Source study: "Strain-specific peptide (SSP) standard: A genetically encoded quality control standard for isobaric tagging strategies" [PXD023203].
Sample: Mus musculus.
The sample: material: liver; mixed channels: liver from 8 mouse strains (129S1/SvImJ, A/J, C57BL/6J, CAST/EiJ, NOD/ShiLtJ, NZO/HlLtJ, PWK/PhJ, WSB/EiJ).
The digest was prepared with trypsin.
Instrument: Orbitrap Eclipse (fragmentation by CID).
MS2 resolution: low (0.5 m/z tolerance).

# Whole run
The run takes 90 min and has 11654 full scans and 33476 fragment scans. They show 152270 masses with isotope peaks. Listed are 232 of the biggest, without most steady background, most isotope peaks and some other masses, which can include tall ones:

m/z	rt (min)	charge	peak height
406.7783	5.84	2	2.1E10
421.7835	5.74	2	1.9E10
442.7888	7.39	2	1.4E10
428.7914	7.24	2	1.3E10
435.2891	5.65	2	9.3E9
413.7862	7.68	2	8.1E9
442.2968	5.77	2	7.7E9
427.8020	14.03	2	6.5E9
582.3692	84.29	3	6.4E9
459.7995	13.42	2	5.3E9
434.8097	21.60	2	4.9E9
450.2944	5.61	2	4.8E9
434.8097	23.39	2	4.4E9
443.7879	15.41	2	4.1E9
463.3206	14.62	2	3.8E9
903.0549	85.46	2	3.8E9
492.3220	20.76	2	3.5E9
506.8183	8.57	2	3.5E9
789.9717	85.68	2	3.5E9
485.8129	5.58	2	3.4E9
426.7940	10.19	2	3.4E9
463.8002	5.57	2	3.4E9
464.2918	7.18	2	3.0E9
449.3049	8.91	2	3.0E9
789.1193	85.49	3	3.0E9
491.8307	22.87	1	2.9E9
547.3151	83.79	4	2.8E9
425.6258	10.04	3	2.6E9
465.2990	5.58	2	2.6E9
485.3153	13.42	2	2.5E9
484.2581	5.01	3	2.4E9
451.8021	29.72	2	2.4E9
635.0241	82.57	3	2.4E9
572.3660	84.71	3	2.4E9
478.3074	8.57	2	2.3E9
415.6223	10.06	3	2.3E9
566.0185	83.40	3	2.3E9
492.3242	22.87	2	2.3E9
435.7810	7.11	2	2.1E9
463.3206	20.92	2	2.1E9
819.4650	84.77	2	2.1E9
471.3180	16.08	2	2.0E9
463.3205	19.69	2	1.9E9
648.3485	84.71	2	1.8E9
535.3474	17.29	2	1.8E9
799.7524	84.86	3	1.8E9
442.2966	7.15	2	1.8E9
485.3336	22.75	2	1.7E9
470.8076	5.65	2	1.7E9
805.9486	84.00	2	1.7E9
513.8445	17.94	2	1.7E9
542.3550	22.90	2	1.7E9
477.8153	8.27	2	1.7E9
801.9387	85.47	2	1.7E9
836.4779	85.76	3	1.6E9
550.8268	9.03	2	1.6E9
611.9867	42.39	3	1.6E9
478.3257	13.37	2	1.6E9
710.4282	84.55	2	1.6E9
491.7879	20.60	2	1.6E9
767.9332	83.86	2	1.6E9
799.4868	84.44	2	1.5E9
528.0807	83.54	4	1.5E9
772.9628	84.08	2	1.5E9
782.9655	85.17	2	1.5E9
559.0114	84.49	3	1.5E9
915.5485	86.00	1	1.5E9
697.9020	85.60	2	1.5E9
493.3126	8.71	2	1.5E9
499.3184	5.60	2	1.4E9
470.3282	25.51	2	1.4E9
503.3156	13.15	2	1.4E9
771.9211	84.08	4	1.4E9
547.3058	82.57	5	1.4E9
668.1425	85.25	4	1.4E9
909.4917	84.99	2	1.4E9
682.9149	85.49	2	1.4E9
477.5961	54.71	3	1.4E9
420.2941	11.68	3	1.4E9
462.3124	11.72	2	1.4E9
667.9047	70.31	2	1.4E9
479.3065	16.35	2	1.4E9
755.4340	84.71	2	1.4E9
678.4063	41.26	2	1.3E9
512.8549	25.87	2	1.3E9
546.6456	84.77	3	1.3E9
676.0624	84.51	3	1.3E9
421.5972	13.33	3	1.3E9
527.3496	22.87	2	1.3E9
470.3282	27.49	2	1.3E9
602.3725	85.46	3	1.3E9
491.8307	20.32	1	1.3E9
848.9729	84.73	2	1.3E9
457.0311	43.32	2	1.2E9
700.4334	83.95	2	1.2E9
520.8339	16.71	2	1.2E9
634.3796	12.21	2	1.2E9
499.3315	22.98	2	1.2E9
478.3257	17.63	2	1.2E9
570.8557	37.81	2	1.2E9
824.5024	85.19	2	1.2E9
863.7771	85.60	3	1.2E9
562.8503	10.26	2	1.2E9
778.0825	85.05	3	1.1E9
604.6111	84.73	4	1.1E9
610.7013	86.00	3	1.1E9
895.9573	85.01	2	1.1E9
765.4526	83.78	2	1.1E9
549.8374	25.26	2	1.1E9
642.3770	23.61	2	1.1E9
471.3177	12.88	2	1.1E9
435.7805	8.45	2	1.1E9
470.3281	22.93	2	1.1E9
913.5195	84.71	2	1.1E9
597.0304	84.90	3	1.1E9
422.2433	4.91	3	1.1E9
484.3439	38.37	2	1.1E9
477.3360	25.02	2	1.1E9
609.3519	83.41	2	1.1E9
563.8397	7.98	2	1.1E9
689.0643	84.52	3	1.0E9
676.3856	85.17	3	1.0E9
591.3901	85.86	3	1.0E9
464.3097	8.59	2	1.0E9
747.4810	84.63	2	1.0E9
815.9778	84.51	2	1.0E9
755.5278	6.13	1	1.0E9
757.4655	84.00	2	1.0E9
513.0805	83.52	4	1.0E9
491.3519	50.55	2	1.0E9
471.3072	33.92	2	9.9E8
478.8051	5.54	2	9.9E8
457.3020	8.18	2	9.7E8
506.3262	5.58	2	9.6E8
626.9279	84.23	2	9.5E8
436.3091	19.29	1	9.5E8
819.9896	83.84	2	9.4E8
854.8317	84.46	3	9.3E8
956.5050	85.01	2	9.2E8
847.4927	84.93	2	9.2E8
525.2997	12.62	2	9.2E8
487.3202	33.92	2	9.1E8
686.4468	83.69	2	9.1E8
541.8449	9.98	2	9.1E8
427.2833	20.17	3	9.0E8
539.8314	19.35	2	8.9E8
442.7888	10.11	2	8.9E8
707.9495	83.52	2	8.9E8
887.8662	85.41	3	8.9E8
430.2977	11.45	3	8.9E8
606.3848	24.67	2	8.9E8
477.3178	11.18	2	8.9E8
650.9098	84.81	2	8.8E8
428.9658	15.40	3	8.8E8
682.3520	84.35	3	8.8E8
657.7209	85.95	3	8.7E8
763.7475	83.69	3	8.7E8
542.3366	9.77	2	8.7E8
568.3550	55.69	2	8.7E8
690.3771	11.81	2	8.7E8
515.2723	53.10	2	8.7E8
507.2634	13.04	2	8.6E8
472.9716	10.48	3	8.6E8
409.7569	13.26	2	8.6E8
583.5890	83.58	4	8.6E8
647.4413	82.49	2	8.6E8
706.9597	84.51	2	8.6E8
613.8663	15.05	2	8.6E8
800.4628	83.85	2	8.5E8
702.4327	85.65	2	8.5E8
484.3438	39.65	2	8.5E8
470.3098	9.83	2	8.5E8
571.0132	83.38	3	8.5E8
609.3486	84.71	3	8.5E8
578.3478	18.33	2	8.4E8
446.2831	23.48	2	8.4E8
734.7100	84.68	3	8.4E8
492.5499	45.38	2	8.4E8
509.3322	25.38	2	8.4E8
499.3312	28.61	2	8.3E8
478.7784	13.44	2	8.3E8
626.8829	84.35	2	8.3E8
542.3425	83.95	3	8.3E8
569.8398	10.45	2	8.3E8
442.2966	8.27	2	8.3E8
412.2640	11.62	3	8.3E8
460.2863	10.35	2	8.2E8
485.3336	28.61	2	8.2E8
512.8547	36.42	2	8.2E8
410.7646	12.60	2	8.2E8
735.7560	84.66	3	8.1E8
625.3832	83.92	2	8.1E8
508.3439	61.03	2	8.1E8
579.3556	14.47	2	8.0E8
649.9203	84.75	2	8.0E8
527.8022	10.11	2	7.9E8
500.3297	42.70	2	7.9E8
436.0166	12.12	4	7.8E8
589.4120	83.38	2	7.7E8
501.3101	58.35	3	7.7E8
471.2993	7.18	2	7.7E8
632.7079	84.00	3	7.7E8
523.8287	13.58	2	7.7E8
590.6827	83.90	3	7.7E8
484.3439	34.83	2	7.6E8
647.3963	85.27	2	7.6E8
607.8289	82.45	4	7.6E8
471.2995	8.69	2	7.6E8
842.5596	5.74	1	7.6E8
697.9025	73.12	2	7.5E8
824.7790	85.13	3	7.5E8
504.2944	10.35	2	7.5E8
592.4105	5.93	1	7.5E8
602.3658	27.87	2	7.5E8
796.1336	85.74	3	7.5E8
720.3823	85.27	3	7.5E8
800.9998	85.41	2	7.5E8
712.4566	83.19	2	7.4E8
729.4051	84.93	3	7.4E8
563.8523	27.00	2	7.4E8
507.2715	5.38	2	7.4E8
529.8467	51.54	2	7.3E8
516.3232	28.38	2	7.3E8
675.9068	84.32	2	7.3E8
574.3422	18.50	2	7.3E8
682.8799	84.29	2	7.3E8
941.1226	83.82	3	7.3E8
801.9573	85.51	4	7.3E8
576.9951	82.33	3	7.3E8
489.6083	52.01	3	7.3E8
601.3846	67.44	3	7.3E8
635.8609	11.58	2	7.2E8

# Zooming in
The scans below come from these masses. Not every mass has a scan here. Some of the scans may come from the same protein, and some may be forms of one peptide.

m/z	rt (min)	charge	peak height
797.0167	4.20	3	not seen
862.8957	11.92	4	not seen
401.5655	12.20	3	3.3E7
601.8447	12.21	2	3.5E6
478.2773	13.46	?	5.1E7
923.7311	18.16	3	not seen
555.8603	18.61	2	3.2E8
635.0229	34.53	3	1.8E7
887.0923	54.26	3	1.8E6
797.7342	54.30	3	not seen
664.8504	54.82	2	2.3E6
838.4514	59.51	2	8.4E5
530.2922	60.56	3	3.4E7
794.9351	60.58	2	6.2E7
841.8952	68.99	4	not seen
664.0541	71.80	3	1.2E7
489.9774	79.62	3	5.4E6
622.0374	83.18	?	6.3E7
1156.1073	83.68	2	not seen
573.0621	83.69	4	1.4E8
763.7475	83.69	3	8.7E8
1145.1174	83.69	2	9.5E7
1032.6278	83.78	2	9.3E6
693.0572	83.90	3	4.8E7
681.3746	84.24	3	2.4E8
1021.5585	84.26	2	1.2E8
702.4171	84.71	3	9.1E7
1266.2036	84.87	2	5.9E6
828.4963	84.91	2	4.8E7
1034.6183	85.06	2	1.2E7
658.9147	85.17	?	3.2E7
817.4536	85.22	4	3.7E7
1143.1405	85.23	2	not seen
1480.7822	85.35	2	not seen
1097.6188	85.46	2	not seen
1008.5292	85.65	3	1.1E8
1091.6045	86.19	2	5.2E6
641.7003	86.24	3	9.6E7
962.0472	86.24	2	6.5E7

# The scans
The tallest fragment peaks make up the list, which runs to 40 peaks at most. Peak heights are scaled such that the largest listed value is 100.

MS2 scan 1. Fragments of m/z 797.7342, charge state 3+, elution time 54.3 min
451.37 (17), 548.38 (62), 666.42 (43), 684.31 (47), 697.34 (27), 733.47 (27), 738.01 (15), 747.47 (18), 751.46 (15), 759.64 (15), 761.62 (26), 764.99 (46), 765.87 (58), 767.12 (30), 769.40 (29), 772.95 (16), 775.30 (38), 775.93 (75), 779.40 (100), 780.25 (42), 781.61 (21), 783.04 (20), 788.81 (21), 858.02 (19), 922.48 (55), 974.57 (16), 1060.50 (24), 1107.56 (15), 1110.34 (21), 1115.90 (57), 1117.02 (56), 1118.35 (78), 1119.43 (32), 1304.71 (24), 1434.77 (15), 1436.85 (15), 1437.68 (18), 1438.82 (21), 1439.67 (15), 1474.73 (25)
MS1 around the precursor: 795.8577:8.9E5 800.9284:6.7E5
Rank 1: [+304.2071]-NNGQNLDEDLGHCEPK[+304.2071]
Est. probability: 0.99
From: GrpE protein homolog 1, mitochondrial (Grpel1, Q99LP6)
What each peak is: 451.37: y(1); 548.38: y(2); 666.42: y(9) 2+; 738.01: b(11) 2+; 858.02: b(13) 2+; 922.48: b(14) 2+; 974.57: y(6); 1060.50: b(7); 1304.71: b(9); 1474.73: b(11)

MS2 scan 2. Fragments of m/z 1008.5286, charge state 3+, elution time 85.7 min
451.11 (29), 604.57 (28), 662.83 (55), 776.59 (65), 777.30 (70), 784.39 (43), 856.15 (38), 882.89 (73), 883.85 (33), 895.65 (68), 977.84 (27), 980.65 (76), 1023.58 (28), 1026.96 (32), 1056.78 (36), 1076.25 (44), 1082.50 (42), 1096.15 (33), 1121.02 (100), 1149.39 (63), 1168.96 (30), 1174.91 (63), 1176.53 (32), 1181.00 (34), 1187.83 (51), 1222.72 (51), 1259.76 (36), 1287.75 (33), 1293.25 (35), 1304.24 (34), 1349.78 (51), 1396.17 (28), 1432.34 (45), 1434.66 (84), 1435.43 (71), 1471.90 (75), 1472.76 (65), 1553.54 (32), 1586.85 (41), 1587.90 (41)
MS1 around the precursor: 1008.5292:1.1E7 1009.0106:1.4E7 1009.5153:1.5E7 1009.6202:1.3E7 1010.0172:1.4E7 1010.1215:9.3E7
Rank 1: [+304.2071]-LSGDWNPLHIDPDFASVAGFEK[+304.2071]
Est. probability: 0.85
Next best: something else, 0.15
From: Peroxisomal multifunctional enzyme type 2 (Hsd17b4, P51660)
What each peak is: 451.11: y(1); 662.83: b(9) 2+; 777.30: b(11) 2+; 784.39: y(4); 882.89: b(13) 2+; 977.84: b(6); 1023.58: y(7)-H2O; 1121.02: b(18) 2+; 1149.39: b(19) 2+; 1187.83: b(8); 1222.72: b(20) 2+; 1259.76: y(9); 1471.90: y(11); 1472.76: y(11) iso1; 1586.85: y(12); 1587.90: y(12) iso1

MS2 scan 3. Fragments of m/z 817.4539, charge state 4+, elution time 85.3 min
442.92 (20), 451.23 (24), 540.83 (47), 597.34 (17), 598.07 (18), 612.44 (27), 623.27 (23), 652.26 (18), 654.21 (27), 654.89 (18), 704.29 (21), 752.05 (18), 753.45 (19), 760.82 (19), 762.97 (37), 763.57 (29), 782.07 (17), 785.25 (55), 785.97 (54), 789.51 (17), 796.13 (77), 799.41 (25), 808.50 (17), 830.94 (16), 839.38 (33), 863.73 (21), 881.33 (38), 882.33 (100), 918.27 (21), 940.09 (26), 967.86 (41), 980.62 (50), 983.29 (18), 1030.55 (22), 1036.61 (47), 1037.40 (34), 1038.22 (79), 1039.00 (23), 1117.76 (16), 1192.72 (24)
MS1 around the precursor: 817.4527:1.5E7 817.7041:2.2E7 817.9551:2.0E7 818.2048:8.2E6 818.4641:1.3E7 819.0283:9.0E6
Rank 1: [+304.2071]-K[+304.2071]FPVLNPATEEVICHVEEGDK[+304.2071]
Est. probability: 0.99
From: Aldehyde dehydrogenase 1A1 (Aldh1a1, P24549) (or a close relative)
What each peak is: 442.92: b(2) 2+; 451.23: y(1); 540.83: b(4) 2+; 597.34: b(5) 2+; 623.27: y(3); 654.21: y(15) 3+ or b(6) 2+; 762.97: y(18) 3+; 796.13: b(16) 3+; 839.38: b(17) 3+; 881.33: y(5); 882.33: b(18) 3+; 918.27: b(11) 2+; 967.86: b(12) 2+; 980.62: y(15) 2+ or y(6)

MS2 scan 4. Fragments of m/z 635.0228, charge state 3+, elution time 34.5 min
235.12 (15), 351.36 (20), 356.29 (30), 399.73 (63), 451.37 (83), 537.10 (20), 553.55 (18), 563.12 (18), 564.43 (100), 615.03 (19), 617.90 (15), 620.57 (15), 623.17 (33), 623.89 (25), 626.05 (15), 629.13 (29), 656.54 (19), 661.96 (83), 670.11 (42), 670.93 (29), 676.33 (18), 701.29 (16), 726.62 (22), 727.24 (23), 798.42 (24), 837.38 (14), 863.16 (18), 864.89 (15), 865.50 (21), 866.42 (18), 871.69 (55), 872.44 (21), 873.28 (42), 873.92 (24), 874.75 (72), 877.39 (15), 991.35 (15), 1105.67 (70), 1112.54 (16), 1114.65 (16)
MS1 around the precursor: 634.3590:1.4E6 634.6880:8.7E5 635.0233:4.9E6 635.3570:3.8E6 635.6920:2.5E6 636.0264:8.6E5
Rank 1: [+304.2071]-EEISNNNPHLK[+304.2071]
Est. probability: 0.99
From: GrpE protein homolog 1, mitochondrial (Grpel1, Q99LP6)
What each peak is: 351.36: y(3) 2+; 399.73: y(4) 2+; 451.37: y(1); 553.55: b(7) 2+; 564.43: y(2); 629.13: prec-H2O 3+; 676.33: b(3); 701.29: y(3); 727.24: b(10) 2+; 798.42: y(4); 877.39: b(5); 991.35: b(6); 1105.67: b(7)

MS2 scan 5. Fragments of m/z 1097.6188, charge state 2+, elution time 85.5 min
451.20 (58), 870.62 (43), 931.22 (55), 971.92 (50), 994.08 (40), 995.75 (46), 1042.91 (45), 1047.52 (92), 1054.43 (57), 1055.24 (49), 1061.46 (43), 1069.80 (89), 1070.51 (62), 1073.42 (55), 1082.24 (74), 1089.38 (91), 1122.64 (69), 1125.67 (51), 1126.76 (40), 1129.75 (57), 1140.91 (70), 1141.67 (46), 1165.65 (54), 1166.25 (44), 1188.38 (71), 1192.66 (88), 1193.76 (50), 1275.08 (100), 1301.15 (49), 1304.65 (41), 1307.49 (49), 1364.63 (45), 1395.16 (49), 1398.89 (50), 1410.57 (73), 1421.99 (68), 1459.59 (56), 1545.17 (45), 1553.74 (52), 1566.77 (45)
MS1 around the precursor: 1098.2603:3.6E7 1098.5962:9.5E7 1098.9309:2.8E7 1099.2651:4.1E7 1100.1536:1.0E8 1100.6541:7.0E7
Rank 1: [+304.2071]-YSSPTTIATVMSLSK[+304.2071]
Est. probability: 0.60
Next best: something else, 0.40
From: Peroxisomal bifunctional enzyme (Ehhadh, Q9DBM2), if the peptide is right
What each peak is: 451.20: y(1); 1054.43: b(7); 1069.80: y(7); 1125.67: b(8); 1126.76: b(8) iso1; 1140.91: y(8)

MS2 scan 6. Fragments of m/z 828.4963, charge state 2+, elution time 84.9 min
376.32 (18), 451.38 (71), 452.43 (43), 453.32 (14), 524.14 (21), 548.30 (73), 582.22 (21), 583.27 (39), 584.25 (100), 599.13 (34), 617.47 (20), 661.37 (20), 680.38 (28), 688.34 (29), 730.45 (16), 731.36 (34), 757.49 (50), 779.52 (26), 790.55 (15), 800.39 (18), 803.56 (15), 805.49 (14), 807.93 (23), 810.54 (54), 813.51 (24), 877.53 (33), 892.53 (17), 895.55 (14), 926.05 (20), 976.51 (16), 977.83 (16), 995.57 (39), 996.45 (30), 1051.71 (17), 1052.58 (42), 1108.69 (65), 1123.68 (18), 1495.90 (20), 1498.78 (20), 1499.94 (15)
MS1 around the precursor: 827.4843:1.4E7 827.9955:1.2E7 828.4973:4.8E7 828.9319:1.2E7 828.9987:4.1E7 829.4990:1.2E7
Rank 1: [+304.2071]-VEFVSELPK[+304.2071]
Est. probability: 0.99
From: Acyl-coenzyme A synthetase ACSM1, mitochondrial (Acsm1, Q91VA0)
What each peak is: 376.32: a(1); 451.38: y(1); 548.30: y(2); 661.37: y(3); 680.38: b(3); 779.52: b(4); 790.55: y(4); 877.53: y(5); 976.51: y(6); 995.57: b(6); 996.45: b(6) iso1; 1108.69: b(7); 1123.68: y(7)

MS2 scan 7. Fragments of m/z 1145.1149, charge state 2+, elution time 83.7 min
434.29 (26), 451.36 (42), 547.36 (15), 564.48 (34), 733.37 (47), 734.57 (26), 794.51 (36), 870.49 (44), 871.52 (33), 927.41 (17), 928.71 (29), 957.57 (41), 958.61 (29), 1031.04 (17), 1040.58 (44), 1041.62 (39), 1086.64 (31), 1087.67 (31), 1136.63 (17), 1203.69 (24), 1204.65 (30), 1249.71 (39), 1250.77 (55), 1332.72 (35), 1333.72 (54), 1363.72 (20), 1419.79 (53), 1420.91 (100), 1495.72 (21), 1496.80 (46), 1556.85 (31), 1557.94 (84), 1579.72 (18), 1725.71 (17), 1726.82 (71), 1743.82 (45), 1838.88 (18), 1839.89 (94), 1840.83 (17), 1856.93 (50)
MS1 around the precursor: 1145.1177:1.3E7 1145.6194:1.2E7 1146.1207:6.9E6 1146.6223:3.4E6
Rank 1: [+304.2071]-ELGEHGLYEYTELK[+304.2071]
Est. probability: 0.99
From: Aldehyde dehydrogenase 1A1 (Aldh1a1, P24549) (or a close relative)
What each peak is: 434.29: b(1); 451.36: y(1); 547.36: b(2); 564.48: y(2); 733.37: b(4); 734.57: b(4) iso1; 794.51: y(4); 870.49: b(5); 927.41: b(6); 928.71: y(13) 2+; 957.57: y(5); 958.61: y(5) iso1; 1040.58: b(7); 1086.64: y(6); 1203.69: b(8); 1249.71: y(7); 1332.72: b(9); 1419.79: y(9); 1495.72: b(10); 1556.85: y(10); 1725.71: b(12); 1838.88: b(13)

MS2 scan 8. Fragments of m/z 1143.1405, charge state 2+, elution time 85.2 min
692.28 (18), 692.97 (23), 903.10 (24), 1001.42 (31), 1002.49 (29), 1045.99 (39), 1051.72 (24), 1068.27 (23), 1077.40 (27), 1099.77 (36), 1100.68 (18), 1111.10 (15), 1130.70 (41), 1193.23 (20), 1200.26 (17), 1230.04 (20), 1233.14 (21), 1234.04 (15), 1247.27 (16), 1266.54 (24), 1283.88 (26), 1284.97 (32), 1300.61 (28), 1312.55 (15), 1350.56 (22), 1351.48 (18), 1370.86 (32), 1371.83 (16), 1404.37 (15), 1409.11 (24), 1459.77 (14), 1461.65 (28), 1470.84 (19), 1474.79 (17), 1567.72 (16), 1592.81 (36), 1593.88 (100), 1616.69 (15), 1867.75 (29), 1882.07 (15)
Rank 1: [+304.2071]-LC[+57.0215]NPPVNAISPTVITEVR picked at isotope +1
Est. probability: 0.45
Next best: something else, 0.55
From: Peroxisomal bifunctional enzyme (Ehhadh, Q9DBM2), if the peptide is right
What each peak is: 692.28: b(3); 1001.42: y(9); 1099.77: b(7); 1100.68: b(7) iso1; 1283.88: b(9); 1370.86: b(10); 1371.83: b(10) iso1; 1592.81: y(15); 1882.07: b(15)

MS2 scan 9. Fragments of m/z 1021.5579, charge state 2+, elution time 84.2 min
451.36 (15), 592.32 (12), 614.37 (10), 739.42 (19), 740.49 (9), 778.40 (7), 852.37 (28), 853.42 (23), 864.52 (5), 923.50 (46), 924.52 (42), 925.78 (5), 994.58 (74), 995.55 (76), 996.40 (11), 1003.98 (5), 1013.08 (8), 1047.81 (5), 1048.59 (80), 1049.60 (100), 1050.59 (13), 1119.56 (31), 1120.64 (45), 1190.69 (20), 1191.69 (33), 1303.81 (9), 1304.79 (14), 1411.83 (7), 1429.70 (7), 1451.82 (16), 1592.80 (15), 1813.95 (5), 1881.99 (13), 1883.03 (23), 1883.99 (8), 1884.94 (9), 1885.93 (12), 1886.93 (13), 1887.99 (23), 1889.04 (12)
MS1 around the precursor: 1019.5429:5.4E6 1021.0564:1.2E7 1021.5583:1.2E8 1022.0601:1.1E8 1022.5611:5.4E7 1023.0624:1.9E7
Rank 1: [+304.2071]-GTEFLAAPSSYYK[+304.2071]
Est. probability: 0.99
From: 4-hydroxyphenylpyruvate dioxygenase (Hpd, P49429)
What each peak is: 451.36: y(1); 592.32: b(3); 614.37: y(2); 739.42: b(4); 740.49: b(4) iso1; 852.37: b(5); 864.52: y(4); 923.50: b(6); 994.58: b(7); 1048.59: y(6); 1119.56: y(7); 1190.69: y(8); 1303.81: y(9); 1411.83: b(11)-NH3

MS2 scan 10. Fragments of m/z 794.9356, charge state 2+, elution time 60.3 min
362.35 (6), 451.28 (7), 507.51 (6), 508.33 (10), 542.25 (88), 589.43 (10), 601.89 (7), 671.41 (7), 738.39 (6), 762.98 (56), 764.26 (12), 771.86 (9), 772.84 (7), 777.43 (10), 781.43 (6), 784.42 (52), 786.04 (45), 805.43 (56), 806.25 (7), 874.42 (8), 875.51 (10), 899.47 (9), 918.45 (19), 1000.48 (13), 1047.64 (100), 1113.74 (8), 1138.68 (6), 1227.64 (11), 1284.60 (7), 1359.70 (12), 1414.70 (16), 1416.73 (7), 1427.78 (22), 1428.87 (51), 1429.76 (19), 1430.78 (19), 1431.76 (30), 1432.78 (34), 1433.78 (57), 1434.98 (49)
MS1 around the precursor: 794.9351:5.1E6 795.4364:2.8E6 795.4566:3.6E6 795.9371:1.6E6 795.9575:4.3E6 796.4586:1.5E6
Rank 1: [+304.2071]-GNLTDLEPNGVR
Est. probability: 0.99
From: 4-hydroxyphenylpyruvate dioxygenase (Hpd, P49429)
What each peak is: 362.35: b(1); 542.25: y(5); 589.43: b(3); 671.41: y(6); 777.43: a(5); 784.42: y(7); 786.04: prec-H2O 2+; 805.43: b(5); 806.25: b(5) iso1; 899.47: y(8); 918.45: b(6); 1000.48: y(9); 1047.64: b(7); 1113.74: y(10); 1227.64: y(11); 1414.70: b(11)

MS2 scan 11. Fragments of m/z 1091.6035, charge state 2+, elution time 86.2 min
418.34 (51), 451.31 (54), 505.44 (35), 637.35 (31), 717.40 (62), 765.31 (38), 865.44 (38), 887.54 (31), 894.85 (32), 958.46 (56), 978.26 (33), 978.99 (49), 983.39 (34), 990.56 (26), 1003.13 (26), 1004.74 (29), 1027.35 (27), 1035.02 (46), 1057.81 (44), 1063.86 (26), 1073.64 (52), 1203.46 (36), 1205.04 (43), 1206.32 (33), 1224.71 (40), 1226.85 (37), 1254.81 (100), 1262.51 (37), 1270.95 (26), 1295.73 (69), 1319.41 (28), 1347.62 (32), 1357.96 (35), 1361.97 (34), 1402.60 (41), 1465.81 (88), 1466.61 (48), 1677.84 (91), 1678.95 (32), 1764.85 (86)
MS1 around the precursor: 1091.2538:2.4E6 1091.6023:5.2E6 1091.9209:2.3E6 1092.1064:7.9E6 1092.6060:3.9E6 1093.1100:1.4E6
Rank 1: [+304.2071]-LSPDAVAQLAFQMAFLR
Est. probability: 0.99
From: Carnitine O-palmitoyltransferase 2, mitochondrial (Cpt2, P52825)
What each peak is: 418.34: b(1); 505.44: b(2); 637.35: y(5); 717.40: b(4); 765.31: y(6); 887.54: b(6); 958.46: b(7); 983.39: y(8); 1224.71: y(10); 1270.95: b(10); 1295.73: y(11); 1465.81: y(13); 1466.61: y(13) iso1; 1677.84: y(15); 1678.95: y(15) iso1; 1764.85: y(16)

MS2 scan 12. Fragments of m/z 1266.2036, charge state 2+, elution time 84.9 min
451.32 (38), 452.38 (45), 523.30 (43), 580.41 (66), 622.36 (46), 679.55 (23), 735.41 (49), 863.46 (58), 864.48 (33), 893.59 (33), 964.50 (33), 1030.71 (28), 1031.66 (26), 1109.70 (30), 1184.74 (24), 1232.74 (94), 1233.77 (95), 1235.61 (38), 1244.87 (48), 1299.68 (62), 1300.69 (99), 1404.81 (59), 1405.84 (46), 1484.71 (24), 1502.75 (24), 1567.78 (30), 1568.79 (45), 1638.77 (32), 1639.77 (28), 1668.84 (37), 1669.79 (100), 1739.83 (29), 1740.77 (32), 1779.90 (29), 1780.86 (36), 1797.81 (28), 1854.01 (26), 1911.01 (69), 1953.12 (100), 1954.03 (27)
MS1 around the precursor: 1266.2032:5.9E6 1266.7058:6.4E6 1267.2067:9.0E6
Rank 1: [+304.2071]-FAVLQTYGDTTHTLVEK[+304.2071]
Est. probability: 0.99
From: 4-hydroxyphenylpyruvate dioxygenase (Hpd, P49429)
What each peak is: 451.32: y(1); 452.38: b(1); 523.30: b(2); 580.41: y(2); 622.36: b(3); 679.55: y(3); 735.41: b(4); 863.46: b(5); 864.48: b(5) iso1; 893.59: y(5); 964.50: b(6); 1030.71: y(6); 1109.70: b(7)-H2O; 1184.74: b(8); 1232.74: y(8); 1299.68: b(9); 1404.81: y(10); 1405.84: y(10) iso1; 1484.71: b(11)-NH3; 1567.78: y(11); 1638.77: b(12); 1639.77: b(12) iso1; 1668.84: y(12); 1739.83: b(13); 1740.77: b(13) iso1; 1779.90: y(13)-NH3; 1780.86: y(13)-NH3 iso1

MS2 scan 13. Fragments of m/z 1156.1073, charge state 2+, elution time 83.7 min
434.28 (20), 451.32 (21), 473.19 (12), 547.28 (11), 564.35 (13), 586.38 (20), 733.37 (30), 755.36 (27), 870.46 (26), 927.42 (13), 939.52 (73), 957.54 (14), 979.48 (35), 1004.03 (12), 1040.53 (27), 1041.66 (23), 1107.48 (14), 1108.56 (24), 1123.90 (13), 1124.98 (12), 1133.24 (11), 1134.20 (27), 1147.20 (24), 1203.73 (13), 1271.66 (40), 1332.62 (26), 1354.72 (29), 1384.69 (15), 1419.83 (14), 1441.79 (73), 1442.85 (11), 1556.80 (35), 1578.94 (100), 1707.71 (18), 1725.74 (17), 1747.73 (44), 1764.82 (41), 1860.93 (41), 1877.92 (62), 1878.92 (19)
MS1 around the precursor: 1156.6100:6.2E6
Compared with scan 7, the neutral mass is about 21.98 Da heavier. Recurring here: that scan's b(4), b(5), b(6), b(7), b(8), y(1), y(2) and y(5). Moved by the same mass: scan 7's b(9) to 1354.72, b(12) to 1747.73, b(13) to 1860.93, y(6) to 1108.56, y(7) to 1271.66.
Rank 1: [+304.2071]-ELGEHGLYEYTELK[+304.2071] plus a sodium ion in place of a proton (+21.982 Da), site not determined
Est. probability: 0.90
From: Aldehyde dehydrogenase 1A1 (Aldh1a1, P24549) (or a close relative)
What each peak is: 434.28: b(1); 451.32: y(1); 547.28: b(2); 564.35: y(2); 586.38: b(3)-H2O; 733.37: b(4); 870.46: b(5); 927.42: b(6); 939.52: y(13) 2+; 957.54: y(5); 1040.53: b(7); 1108.56: y(6); 1147.20: prec-H2O 2+; 1203.73: b(8); 1271.66: y(7); 1354.72: b(9); 1384.69: y(8); 1441.79: y(9); 1442.85: y(9) iso1; 1578.94: y(10); 1707.71: y(11); 1747.73: b(12); 1764.82: y(12); 1860.93: b(13); 1877.92: y(13); 1878.92: y(13) iso1

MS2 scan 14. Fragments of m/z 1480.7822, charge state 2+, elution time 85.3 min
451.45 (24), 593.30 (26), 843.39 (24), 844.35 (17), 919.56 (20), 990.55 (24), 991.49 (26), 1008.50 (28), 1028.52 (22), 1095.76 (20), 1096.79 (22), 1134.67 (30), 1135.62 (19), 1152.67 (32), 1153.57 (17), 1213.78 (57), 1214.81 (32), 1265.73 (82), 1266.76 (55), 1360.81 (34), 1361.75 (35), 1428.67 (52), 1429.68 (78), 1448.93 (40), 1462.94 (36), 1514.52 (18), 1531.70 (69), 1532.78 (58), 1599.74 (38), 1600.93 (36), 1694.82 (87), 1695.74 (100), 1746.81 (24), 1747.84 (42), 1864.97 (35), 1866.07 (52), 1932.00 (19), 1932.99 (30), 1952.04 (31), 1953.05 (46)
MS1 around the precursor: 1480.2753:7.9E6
Rank 1: [+304.2071]-ILMTSSASGIYGNFGQANYSAAK[+304.2071] picked at isotope +1
Est. probability: 0.99
From: Peroxisomal multifunctional enzyme type 2 (Hsd17b4, P51660)
What each peak is: 451.45: y(1); 593.30: y(3); 843.39: y(5); 844.35: y(5) iso1; 919.56: b(6)-H2O; 990.55: b(7)-H2O; 991.49: b(7)-NH3; 1008.50: b(7); 1028.52: y(7); 1095.76: b(8); 1134.67: b(9)-H2O; 1135.62: b(9)-H2O iso1; 1152.67: b(9); 1153.57: b(9) iso1; 1213.78: y(9); 1214.81: y(9) iso1; 1265.73: b(10); 1266.76: b(10) iso1; 1360.81: y(10); 1361.75: y(10) iso1; 1428.67: b(11); 1531.70: y(12); 1532.78: y(12) iso1; 1599.74: b(13); 1600.93: b(13) iso1; 1694.82: y(13); 1695.74: y(13) iso1; 1746.81: b(14); 1864.97: y(15); 1932.00: b(16); 1952.04: y(16); 1953.05: y(16) iso1

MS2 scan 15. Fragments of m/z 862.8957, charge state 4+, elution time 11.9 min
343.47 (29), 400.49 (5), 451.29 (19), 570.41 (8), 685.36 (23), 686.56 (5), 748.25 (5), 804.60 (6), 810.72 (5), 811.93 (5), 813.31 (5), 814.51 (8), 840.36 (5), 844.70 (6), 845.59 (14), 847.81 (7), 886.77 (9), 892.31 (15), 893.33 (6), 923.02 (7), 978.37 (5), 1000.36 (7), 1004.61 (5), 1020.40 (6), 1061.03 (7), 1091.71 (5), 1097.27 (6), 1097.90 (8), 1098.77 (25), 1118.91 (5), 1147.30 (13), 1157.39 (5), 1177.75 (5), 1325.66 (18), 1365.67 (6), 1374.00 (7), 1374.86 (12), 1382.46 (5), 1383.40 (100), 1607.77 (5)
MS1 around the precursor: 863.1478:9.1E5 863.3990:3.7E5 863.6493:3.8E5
Rank 1: [+304.2071]-TENAGDQHGGGGGGGSGAAGGGGGENYDDPHK[+304.2071]
Est. probability: 0.90
From: Heterogeneous nuclear ribonucleoprotein L (Hnrnpl, Q8R081)
What each peak is: 343.47: y(3) 2+; 451.29: y(1); 570.41: y(2)-H2O or b(8)-H2O 2+; 685.36: y(3); 686.56: y(3) iso1; 813.31: b(16)-H2O 2+; 886.77: b(18) 2+; 892.31: b(6); 893.33: b(6) iso1; 1020.40: b(7); 1061.03: y(21) 2+; 1157.39: b(8); 1382.46: b(29) 2+

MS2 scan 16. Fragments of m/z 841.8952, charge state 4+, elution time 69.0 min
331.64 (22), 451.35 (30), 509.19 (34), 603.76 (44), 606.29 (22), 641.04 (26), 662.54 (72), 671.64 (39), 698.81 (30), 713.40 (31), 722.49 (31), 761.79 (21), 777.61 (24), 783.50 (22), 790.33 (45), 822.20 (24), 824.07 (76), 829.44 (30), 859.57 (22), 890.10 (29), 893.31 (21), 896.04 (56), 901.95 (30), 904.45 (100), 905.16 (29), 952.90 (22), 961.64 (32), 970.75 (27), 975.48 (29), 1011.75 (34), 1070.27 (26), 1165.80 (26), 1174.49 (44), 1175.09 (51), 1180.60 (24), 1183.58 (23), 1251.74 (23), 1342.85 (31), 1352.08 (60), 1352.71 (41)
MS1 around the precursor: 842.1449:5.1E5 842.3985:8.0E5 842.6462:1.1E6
Rank 1: [+304.2071]-NDQDTWDYTNPNLSGQGDPGSNPNK[+304.2071], carrying a sodium ion in place of a proton (+21.982 Da) at an undetermined site
Est. probability: 0.40
Next best: something else, 0.60
From: Heterogeneous nuclear ribonucleoprotein L (Hnrnpl, Q8R081), if the peptide is right
What each peak is: 451.35: y(1); 606.29: y(9) 2+; 662.54: y(3) or b(3); 777.61: b(4); 904.45: y(15) 2+; 952.90: y(16)-H2O 2+ or y(16)-NH3 2+; 961.64: y(16) 2+; 1165.80: b(18)-H2O 2+; 1174.49: b(18) 2+; 1251.74: b(20) 2+; 1342.85: b(8); 1352.08: b(22) 2+ or y(22) 2+

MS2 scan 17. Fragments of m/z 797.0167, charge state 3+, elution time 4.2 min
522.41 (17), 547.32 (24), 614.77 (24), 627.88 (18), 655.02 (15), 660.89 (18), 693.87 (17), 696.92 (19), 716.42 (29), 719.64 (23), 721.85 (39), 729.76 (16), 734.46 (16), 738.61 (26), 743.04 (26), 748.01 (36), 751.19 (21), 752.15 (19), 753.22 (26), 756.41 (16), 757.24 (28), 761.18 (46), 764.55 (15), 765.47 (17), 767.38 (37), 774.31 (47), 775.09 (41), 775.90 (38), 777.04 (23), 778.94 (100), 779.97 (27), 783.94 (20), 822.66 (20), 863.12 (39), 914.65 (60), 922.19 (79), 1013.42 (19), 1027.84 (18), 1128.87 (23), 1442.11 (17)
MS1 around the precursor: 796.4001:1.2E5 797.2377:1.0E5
Rank 1: [+304.2071]-TENAGDQHGGGGGGGSGAAGGGGGEN
Est. probability: 0.60
Next best: something else, 0.40
From: Heterogeneous nuclear ribonucleoprotein L (Hnrnpl, Q8R081), if the peptide is right
What each peak is: 547.32: y(7); 721.85: b(13) 2+; 778.94: b(15) 2+; 822.66: b(16) 2+; 922.19: b(19) 2+; 1128.87: b(25) 2+

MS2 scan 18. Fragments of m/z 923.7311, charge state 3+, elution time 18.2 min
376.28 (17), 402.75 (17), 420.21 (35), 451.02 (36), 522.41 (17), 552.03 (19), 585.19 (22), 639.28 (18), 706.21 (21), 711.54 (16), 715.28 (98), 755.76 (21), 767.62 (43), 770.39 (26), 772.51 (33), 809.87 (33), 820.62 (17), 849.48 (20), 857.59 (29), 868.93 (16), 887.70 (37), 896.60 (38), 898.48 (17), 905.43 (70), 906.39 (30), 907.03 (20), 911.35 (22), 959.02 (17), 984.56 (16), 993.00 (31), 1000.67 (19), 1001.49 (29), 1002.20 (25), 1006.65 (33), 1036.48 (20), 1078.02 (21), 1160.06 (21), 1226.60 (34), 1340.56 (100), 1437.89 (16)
Rank 1: [+304.2071]-DGGC[+57.0215]C[+57.0215]GGSGNNPNC[+57.0215]C[+57.0215]MSQTK[+304.2071]
Est. probability: 0.99
From: Xanthine dehydrogenase/oxidase (Xdh, Q00519)
What each peak is: 420.21: b(1); 451.02: y(1); 715.28: y(9) 2+; 767.62: y(4); 772.51: y(10) 2+; 820.62: y(11)-H2O 2+; 898.48: y(5); 911.35: b(6); 993.00: b(16)-H2O 2+; 1002.20: b(16) 2+; 1036.48: b(17)-H2O 2+; 1160.06: b(19) 2+; 1226.60: b(10); 1340.56: b(11)

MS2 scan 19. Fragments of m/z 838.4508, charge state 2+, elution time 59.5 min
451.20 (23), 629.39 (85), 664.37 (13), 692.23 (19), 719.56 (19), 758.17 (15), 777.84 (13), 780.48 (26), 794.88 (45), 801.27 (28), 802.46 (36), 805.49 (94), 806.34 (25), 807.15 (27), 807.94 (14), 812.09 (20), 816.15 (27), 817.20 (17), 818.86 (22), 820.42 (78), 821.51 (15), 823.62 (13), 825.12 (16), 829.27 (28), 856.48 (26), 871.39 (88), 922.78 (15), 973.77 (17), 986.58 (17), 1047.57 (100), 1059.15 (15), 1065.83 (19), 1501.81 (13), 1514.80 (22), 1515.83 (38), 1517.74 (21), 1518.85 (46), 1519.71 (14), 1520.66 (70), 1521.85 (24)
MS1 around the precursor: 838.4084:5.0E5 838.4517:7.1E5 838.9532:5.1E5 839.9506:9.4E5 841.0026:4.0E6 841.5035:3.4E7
Against scan 10, this peptide measures about 87.03 Da heavier. Recurring here: that scan's b(5) and b(7). Shifted by that mass: that scan's y(5) to 629.39 (y(6) here), y(6) to 758.17 (y(7) here), y(7) to 871.39 (y(8) here), y(8) to 986.58 (y(9) here).
Rank 1: [+304.2071]-GNLTDLEPNGVRS
Est. probability: 0.70
Next best: something else, 0.30
From: 4-hydroxyphenylpyruvate dioxygenase (Hpd, P49429), if the peptide is right
What each peak is: 629.39: y(6); 758.17: y(7); 805.49: b(5); 806.34: b(5) iso1; 829.27: prec-H2O 2+; 871.39: y(8); 986.58: y(9); 1047.57: b(7)

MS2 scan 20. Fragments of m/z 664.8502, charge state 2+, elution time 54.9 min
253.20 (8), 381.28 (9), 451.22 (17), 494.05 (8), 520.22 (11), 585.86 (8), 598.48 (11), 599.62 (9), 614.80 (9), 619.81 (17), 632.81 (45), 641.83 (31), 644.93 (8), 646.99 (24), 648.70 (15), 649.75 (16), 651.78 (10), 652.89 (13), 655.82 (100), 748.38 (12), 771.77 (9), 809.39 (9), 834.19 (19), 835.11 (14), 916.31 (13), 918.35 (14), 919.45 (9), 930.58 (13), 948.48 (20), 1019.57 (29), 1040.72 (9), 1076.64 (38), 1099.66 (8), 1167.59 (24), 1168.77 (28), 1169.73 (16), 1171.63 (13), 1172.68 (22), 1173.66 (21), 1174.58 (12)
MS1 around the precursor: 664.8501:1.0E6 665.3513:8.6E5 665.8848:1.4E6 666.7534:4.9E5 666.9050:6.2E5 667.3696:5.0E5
Rank 1: [+304.2071]-EWQSLAGPH
Est. probability: 0.99
From: Peroxisomal bifunctional enzyme (Ehhadh, Q9DBM2)
What each peak is: 253.20: y(2); 381.28: y(4); 655.82: prec-H2O 2+; 748.38: b(3); 930.58: b(5)-H2O; 948.48: b(5); 1019.57: b(6); 1076.64: b(7); 1173.66: b(8); 1174.58: b(8) iso1

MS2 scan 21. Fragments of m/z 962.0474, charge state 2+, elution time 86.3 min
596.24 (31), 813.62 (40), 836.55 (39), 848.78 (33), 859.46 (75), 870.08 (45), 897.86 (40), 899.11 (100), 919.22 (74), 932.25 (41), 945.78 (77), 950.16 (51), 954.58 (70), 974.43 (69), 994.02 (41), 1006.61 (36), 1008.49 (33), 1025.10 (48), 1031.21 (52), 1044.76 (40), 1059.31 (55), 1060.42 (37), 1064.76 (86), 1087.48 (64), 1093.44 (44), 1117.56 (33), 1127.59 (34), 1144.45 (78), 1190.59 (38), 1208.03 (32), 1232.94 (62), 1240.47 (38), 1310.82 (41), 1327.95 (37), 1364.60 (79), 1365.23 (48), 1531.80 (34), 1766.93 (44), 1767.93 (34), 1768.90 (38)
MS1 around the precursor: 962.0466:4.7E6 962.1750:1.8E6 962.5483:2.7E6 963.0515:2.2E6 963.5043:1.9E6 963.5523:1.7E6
Rank 1: [+304.2071]-SFIAILDNLLTENR
Est. probability: 0.90
From: Cytochrome P450 2D9 (Cyp2d9, P11714)
What each peak is: 836.55: b(5); 859.46: y(7); 974.43: y(8); 1064.76: b(7); 1087.48: y(9); 1531.80: y(13)

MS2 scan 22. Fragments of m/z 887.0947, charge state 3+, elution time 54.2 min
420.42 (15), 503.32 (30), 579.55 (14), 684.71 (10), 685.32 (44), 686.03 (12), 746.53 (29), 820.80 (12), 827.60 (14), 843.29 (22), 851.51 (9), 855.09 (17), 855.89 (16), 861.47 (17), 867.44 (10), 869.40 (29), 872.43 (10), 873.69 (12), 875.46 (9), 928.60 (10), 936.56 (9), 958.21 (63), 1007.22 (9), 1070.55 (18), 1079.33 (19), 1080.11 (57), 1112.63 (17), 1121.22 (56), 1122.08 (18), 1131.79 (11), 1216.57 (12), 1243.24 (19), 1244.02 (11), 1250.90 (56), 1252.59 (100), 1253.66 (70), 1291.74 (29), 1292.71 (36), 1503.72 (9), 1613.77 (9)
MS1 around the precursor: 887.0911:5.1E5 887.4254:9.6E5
Rank 1: [+304.2071]-N[+0.9840]NYATMRPDSTEIDQDTINR
Est. probability: 0.50
Next best: [+304.2071]-NN[+0.9840]YATMRPDSTEIDQDTINR, 0.45
From: Collagen alpha-2(VI) chain (Col6a2, Q02788)
What each peak is, assuming the first: 420.42: b(1); 503.32: y(4); 685.32: b(9) 2+; 746.53: y(6); 843.29: b(12) 2+ or y(7)-H2O; 851.51: b(5)-H2O; 861.47: y(7); 869.40: b(5); 1079.33: b(16) 2+; 1243.24: b(19) 2+; 1291.74: y(11); 1503.72: y(13)

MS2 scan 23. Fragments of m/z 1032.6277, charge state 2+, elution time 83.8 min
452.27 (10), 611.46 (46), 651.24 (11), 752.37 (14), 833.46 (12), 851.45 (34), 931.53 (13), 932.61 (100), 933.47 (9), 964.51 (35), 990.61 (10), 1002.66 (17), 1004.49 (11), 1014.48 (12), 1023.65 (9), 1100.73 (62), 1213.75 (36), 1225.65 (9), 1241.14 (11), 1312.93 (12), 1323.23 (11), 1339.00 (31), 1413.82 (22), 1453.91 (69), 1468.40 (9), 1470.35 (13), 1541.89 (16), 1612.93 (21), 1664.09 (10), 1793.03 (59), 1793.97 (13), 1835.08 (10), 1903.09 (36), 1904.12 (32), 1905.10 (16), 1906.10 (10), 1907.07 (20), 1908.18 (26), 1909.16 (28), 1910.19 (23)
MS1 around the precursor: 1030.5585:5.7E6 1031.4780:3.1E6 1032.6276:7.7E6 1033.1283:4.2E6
Rank 1: [+304.2071]-FAQTVIGK[+304.2071]PIEPR
Est. probability: 0.99
From: Peroxisomal bifunctional enzyme (Ehhadh, Q9DBM2)
What each peak is: 452.27: b(1); 611.46: y(5); 651.24: b(3); 752.37: b(4); 833.46: b(5)-H2O; 851.45: b(5); 964.51: b(6); 1004.49: b(7)-NH3; 1023.65: prec-H2O 2+; 1100.73: y(7); 1213.75: y(8); 1312.93: y(9); 1413.82: y(10); 1453.91: b(8); 1541.89: y(11); 1612.93: y(12); 1664.09: b(10); 1793.03: b(11); 1793.97: b(11) iso1

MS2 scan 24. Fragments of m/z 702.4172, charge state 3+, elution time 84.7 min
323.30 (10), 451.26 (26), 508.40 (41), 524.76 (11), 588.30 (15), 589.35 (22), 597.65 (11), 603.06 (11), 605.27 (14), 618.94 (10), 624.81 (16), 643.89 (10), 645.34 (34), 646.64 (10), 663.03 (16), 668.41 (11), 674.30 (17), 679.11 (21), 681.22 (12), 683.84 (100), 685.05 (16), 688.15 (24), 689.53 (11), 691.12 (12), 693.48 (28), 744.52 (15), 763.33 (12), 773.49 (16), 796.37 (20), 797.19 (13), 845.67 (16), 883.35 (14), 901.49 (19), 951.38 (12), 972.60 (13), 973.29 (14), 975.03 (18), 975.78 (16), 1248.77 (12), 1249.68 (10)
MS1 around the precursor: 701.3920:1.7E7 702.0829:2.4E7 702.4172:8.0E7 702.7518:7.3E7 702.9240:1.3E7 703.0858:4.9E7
Rank 1: [+304.2071]-IQNIQFEAIVGHK[+304.2071]
Est. probability: 0.99
From: Isoform 2 of 17-beta-hydroxysteroid dehydrogenase 13 (Hsd17b13, Q8VCR2-2)
What each peak is: 323.30: y(3) 2+; 451.26: y(1); 524.76: b(6) 2+; 588.30: y(2); 589.35: b(7) 2+; 603.06: y(8) 2+; 624.81: b(8) 2+; 645.34: y(3); 681.22: b(9) 2+; 744.52: y(4); 773.49: b(4); 901.49: b(5); 1248.77: b(8); 1249.68: b(8) iso1

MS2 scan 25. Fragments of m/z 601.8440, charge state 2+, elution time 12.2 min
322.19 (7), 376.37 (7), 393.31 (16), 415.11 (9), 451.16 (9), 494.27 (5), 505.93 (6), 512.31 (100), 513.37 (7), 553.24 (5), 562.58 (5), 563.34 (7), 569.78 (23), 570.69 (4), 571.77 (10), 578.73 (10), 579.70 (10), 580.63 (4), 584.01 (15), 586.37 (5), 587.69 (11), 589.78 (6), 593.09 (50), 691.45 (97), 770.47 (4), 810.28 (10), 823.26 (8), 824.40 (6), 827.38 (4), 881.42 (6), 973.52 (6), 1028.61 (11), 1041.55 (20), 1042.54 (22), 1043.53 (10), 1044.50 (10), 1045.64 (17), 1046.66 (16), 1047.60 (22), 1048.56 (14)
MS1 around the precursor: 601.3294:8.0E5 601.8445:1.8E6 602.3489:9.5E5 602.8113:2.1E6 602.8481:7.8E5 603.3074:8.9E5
Rank 1: [+304.2071]-ASLDHTVR
Est. probability: 0.85
Next best: something else, 0.15
From: Peroxisomal bifunctional enzyme (Ehhadh, Q9DBM2)
What each peak is: 376.37: b(1); 494.27: y(4)-H2O; 512.31: y(4); 513.37: y(4) iso1; 593.09: prec-H2O 2+; 691.45: b(4); 827.38: y(7); 1028.61: b(7)

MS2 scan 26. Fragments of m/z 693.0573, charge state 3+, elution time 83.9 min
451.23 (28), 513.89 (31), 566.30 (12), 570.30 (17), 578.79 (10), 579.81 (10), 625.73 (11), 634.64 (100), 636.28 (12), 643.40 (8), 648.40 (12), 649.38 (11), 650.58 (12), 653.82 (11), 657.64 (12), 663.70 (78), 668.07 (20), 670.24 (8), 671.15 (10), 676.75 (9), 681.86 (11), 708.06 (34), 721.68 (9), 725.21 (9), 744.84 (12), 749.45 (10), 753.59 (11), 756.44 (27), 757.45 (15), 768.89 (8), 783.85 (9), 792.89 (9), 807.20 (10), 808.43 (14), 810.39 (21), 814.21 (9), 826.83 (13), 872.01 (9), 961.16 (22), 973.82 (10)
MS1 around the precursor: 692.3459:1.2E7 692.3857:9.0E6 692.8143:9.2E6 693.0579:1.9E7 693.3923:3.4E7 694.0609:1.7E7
Rank 1: [+304.2071]-LEHEVNIQFPDK[+304.2071]
Est. probability: 0.98
From: Vigilin (Hdlbp, Q8VDJ3)
What each peak is: 451.23: y(1); 513.89: b(6) 2+; 566.30: y(2); 570.30: b(7) 2+; 634.64: b(8) 2+; 708.06: b(9) 2+; 756.44: b(10) 2+; 810.39: y(4); 814.21: b(11) 2+

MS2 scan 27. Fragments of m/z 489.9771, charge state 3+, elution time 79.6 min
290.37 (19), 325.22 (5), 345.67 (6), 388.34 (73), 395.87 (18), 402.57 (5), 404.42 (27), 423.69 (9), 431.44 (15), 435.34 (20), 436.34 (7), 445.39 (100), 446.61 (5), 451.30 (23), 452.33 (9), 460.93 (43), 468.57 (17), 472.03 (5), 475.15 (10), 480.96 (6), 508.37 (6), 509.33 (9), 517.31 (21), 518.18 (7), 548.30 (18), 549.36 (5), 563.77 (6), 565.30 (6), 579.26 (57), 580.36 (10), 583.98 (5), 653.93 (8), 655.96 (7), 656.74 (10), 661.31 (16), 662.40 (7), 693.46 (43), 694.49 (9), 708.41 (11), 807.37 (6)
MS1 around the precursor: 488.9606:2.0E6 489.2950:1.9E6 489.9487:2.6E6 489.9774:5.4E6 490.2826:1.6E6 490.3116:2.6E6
Rank 1: [+304.2071]-SRIDQLK[+304.2071]
Est. probability: 0.60
Next best: [+304.2071]-FLQPVQK[+304.2071], 0.20; something else, 0.20
From: Zinc finger CCCH domain-containing protein 13 (Zc3h13, E9Q784), if the peptide is right
What each peak is, assuming the first: 404.42: y(4) 2+; 451.30: y(1); 452.33: y(1) iso1; 460.93: y(5) 2+; 509.33: b(6) 2+; 548.30: b(2); 549.36: b(2) iso1; 661.31: b(3); 662.40: b(3) iso1; 807.37: y(4)

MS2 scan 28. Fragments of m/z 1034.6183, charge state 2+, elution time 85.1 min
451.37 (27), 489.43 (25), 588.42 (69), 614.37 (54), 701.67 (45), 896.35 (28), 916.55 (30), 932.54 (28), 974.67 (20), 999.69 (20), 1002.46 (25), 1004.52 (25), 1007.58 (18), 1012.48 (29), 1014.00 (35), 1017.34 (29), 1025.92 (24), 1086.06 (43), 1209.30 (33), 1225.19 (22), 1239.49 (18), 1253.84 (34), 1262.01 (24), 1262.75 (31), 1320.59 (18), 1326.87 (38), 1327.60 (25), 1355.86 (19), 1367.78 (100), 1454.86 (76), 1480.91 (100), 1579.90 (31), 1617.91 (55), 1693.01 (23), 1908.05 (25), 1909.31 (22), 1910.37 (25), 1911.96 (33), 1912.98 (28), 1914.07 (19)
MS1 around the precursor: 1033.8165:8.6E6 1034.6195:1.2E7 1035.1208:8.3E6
Rank 1: [+304.2071]-ALVINTNPVEVYK[+304.2071]
Est. probability: 0.99
From: Ras GTPase-activating-like protein IQGAP2 (Iqgap2, Q3UQ44)
What each peak is: 451.37: y(1); 489.43: b(2); 588.42: b(3); 614.37: y(2); 701.67: b(4); 916.55: b(6); 1025.92: prec-H2O 2+; 1253.84: y(8); 1355.86: b(10); 1367.78: y(9); 1454.86: b(11); 1480.91: y(10); 1579.90: y(11); 1617.91: b(12); 1693.01: y(12)

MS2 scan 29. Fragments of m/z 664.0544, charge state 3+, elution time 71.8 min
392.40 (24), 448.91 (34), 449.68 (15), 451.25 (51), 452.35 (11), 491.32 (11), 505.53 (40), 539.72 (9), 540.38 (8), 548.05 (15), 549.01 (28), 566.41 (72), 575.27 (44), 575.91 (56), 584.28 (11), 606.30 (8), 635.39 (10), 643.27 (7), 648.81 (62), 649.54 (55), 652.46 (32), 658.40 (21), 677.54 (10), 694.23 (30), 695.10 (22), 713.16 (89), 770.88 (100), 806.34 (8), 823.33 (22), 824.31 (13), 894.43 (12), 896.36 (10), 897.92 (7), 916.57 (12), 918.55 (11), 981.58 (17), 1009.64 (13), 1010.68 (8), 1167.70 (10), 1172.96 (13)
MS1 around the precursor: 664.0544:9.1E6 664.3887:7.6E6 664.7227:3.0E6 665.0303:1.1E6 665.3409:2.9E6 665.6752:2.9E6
Rank 1: [+304.2071]-HEVLLISAEQDK[+304.2071]
Est. probability: 0.99
From: Vigilin (Hdlbp, Q8VDJ3)
What each peak is: 392.40: b(4) 2+; 448.91: b(5) 2+; 451.25: y(1); 452.35: y(1) iso1; 491.32: y(6) 2+; 505.53: b(6) 2+; 548.05: y(7) 2+; 549.01: b(7) 2+; 566.41: y(2); 575.27: b(8)-H2O 2+; 584.28: b(8) 2+; 648.81: b(9) 2+; 658.40: prec-H2O 3+; 694.23: y(3); 713.16: b(10) 2+; 770.88: b(11) 2+; 806.34: y(4)-NH3; 823.33: y(4); 824.31: y(4) iso1; 894.43: y(5); 896.36: b(5); 981.58: y(6); 1009.64: b(6); 1010.68: b(6) iso1; 1167.70: b(8)

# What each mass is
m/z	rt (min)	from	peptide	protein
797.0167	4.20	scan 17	[+304.2071]-TENAGDQHGGGGGGGSGAAGGGGGEN (uncertain)	Hnrnpl, if the peptide is right
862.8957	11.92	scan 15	[+304.2071]-TENAGDQHGGGGGGGSGAAGGGGGENYDDPHK[+304.2071]	Hnrnpl
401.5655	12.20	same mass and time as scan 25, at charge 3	[+304.2071]-ASLDHTVR	Ehhadh
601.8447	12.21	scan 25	[+304.2071]-ASLDHTVR	Ehhadh
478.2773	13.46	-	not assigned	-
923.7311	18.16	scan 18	[+304.2071]-DGGC[+57.0215]C[+57.0215]GGSGNNPNC[+57.0215]C[+57.0215]MSQTK[+304.2071]	Xdh
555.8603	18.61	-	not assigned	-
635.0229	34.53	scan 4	[+304.2071]-EEISNNNPHLK[+304.2071]	Grpel1
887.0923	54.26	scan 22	[+304.2071]-N[+0.9840]NYATMRPDSTEIDQDTINR (site uncertain)	Col6a2
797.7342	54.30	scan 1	[+304.2071]-NNGQNLDEDLGHCEPK[+304.2071]	Grpel1
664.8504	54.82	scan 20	[+304.2071]-EWQSLAGPH	Ehhadh
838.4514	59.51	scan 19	[+304.2071]-GNLTDLEPNGVRS (uncertain)	Hpd, if the peptide is right
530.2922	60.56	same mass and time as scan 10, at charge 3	[+304.2071]-GNLTDLEPNGVR	Hpd
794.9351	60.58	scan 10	[+304.2071]-GNLTDLEPNGVR	Hpd
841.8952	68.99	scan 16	[+304.2071]-NDQDTWDYTNPNLSGQGDPGSNPNK[+304.2071] plus a sodium ion in place of a proton (+21.982 Da), site not determined (only a guess)	Hnrnpl, if the peptide is right
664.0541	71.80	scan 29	[+304.2071]-HEVLLISAEQDK[+304.2071]	Hdlbp
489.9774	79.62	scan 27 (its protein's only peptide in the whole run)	[+304.2071]-SRIDQLK[+304.2071] (uncertain)	Zc3h13, if the peptide is right (rests on one peptide)
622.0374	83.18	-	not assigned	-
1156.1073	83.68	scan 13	[+304.2071]-ELGEHGLYEYTELK[+304.2071] and a sodium ion in place of a proton (+21.982 Da), position not fixed by the fragments	Aldh1a1 (or a close relative)
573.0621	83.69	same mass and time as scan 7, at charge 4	[+304.2071]-ELGEHGLYEYTELK[+304.2071]	Aldh1a1 (or a close relative)
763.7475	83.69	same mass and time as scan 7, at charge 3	[+304.2071]-ELGEHGLYEYTELK[+304.2071]	Aldh1a1 (or a close relative)
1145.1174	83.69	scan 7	[+304.2071]-ELGEHGLYEYTELK[+304.2071]	Aldh1a1 (or a close relative)
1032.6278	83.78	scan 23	[+304.2071]-FAQTVIGK[+304.2071]PIEPR	Ehhadh
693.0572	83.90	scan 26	[+304.2071]-LEHEVNIQFPDK[+304.2071]	Hdlbp
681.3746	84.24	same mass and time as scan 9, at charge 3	[+304.2071]-GTEFLAAPSSYYK[+304.2071]	Hpd
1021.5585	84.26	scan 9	[+304.2071]-GTEFLAAPSSYYK[+304.2071]	Hpd
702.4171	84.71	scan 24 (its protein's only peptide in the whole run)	[+304.2071]-IQNIQFEAIVGHK[+304.2071]	Hsd17b13 (rests on one peptide)
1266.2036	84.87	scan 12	[+304.2071]-FAVLQTYGDTTHTLVEK[+304.2071]	Hpd
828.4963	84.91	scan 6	[+304.2071]-VEFVSELPK[+304.2071]	Acsm1
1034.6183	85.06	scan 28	[+304.2071]-ALVINTNPVEVYK[+304.2071]	Iqgap2
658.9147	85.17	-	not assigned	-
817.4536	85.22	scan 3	[+304.2071]-K[+304.2071]FPVLNPATEEVICHVEEGDK[+304.2071]	Aldh1a1 (or a close relative)
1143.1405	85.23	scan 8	[+304.2071]-LC[+57.0215]NPPVNAISPTVITEVR picked at isotope +1 (only a guess)	Ehhadh, if the peptide is right
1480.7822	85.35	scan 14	[+304.2071]-ILMTSSASGIYGNFGQANYSAAK[+304.2071] picked at isotope +1	Hsd17b4
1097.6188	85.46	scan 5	[+304.2071]-YSSPTTIATVMSLSK[+304.2071] (uncertain)	Ehhadh, if the peptide is right
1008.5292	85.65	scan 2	[+304.2071]-LSGDWNPLHIDPDFASVAGFEK[+304.2071]	Hsd17b4
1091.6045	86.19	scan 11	[+304.2071]-LSPDAVAQLAFQMAFLR	Cpt2
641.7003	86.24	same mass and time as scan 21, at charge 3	[+304.2071]-SFIAILDNLLTENR	Cyp2d9
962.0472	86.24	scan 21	[+304.2071]-SFIAILDNLLTENR	Cyp2d9

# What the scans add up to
- Scans 1 and 4: 2 peptides of GrpE protein homolog 1, mitochondrial (Grpel1, Q99LP6). These scans cover residues 35-50 and 128-138 of its 217 residues.
- Scans 2 and 14: 2 peptides of Peroxisomal multifunctional enzyme type 2 (Hsd17b4, P51660). These scans cover residues 146-168 and 506-527 of its 735 residues.
- Scans 3, 7 and 13: 2 peptides of Aldehyde dehydrogenase 1A1 (Aldh1a1, P24549). These scans cover residues 37-57 and 477-490 of its 501 residues. Each could also come from a close relative.
- Scans 9, 10 and 12: 3 peptides of 4-hydroxyphenylpyruvate dioxygenase (Hpd, P49429). These scans cover residues 133-149, 285-297 and 379-390 of its 393 residues. Scan 19 may belong here too.
- Scans 20, 23 and 25: 3 peptides of Peroxisomal bifunctional enzyme (Ehhadh, Q9DBM2). These scans cover residues 39-46, 182-194 and 706-714 of its 718 residues. Scans 5 and 8 may belong here too.
- Scans 26 and 29: 2 peptides of Vigilin (Hdlbp, Q8VDJ3). These scans cover residues 210-221 and 1080-1091 of its 1268 residues.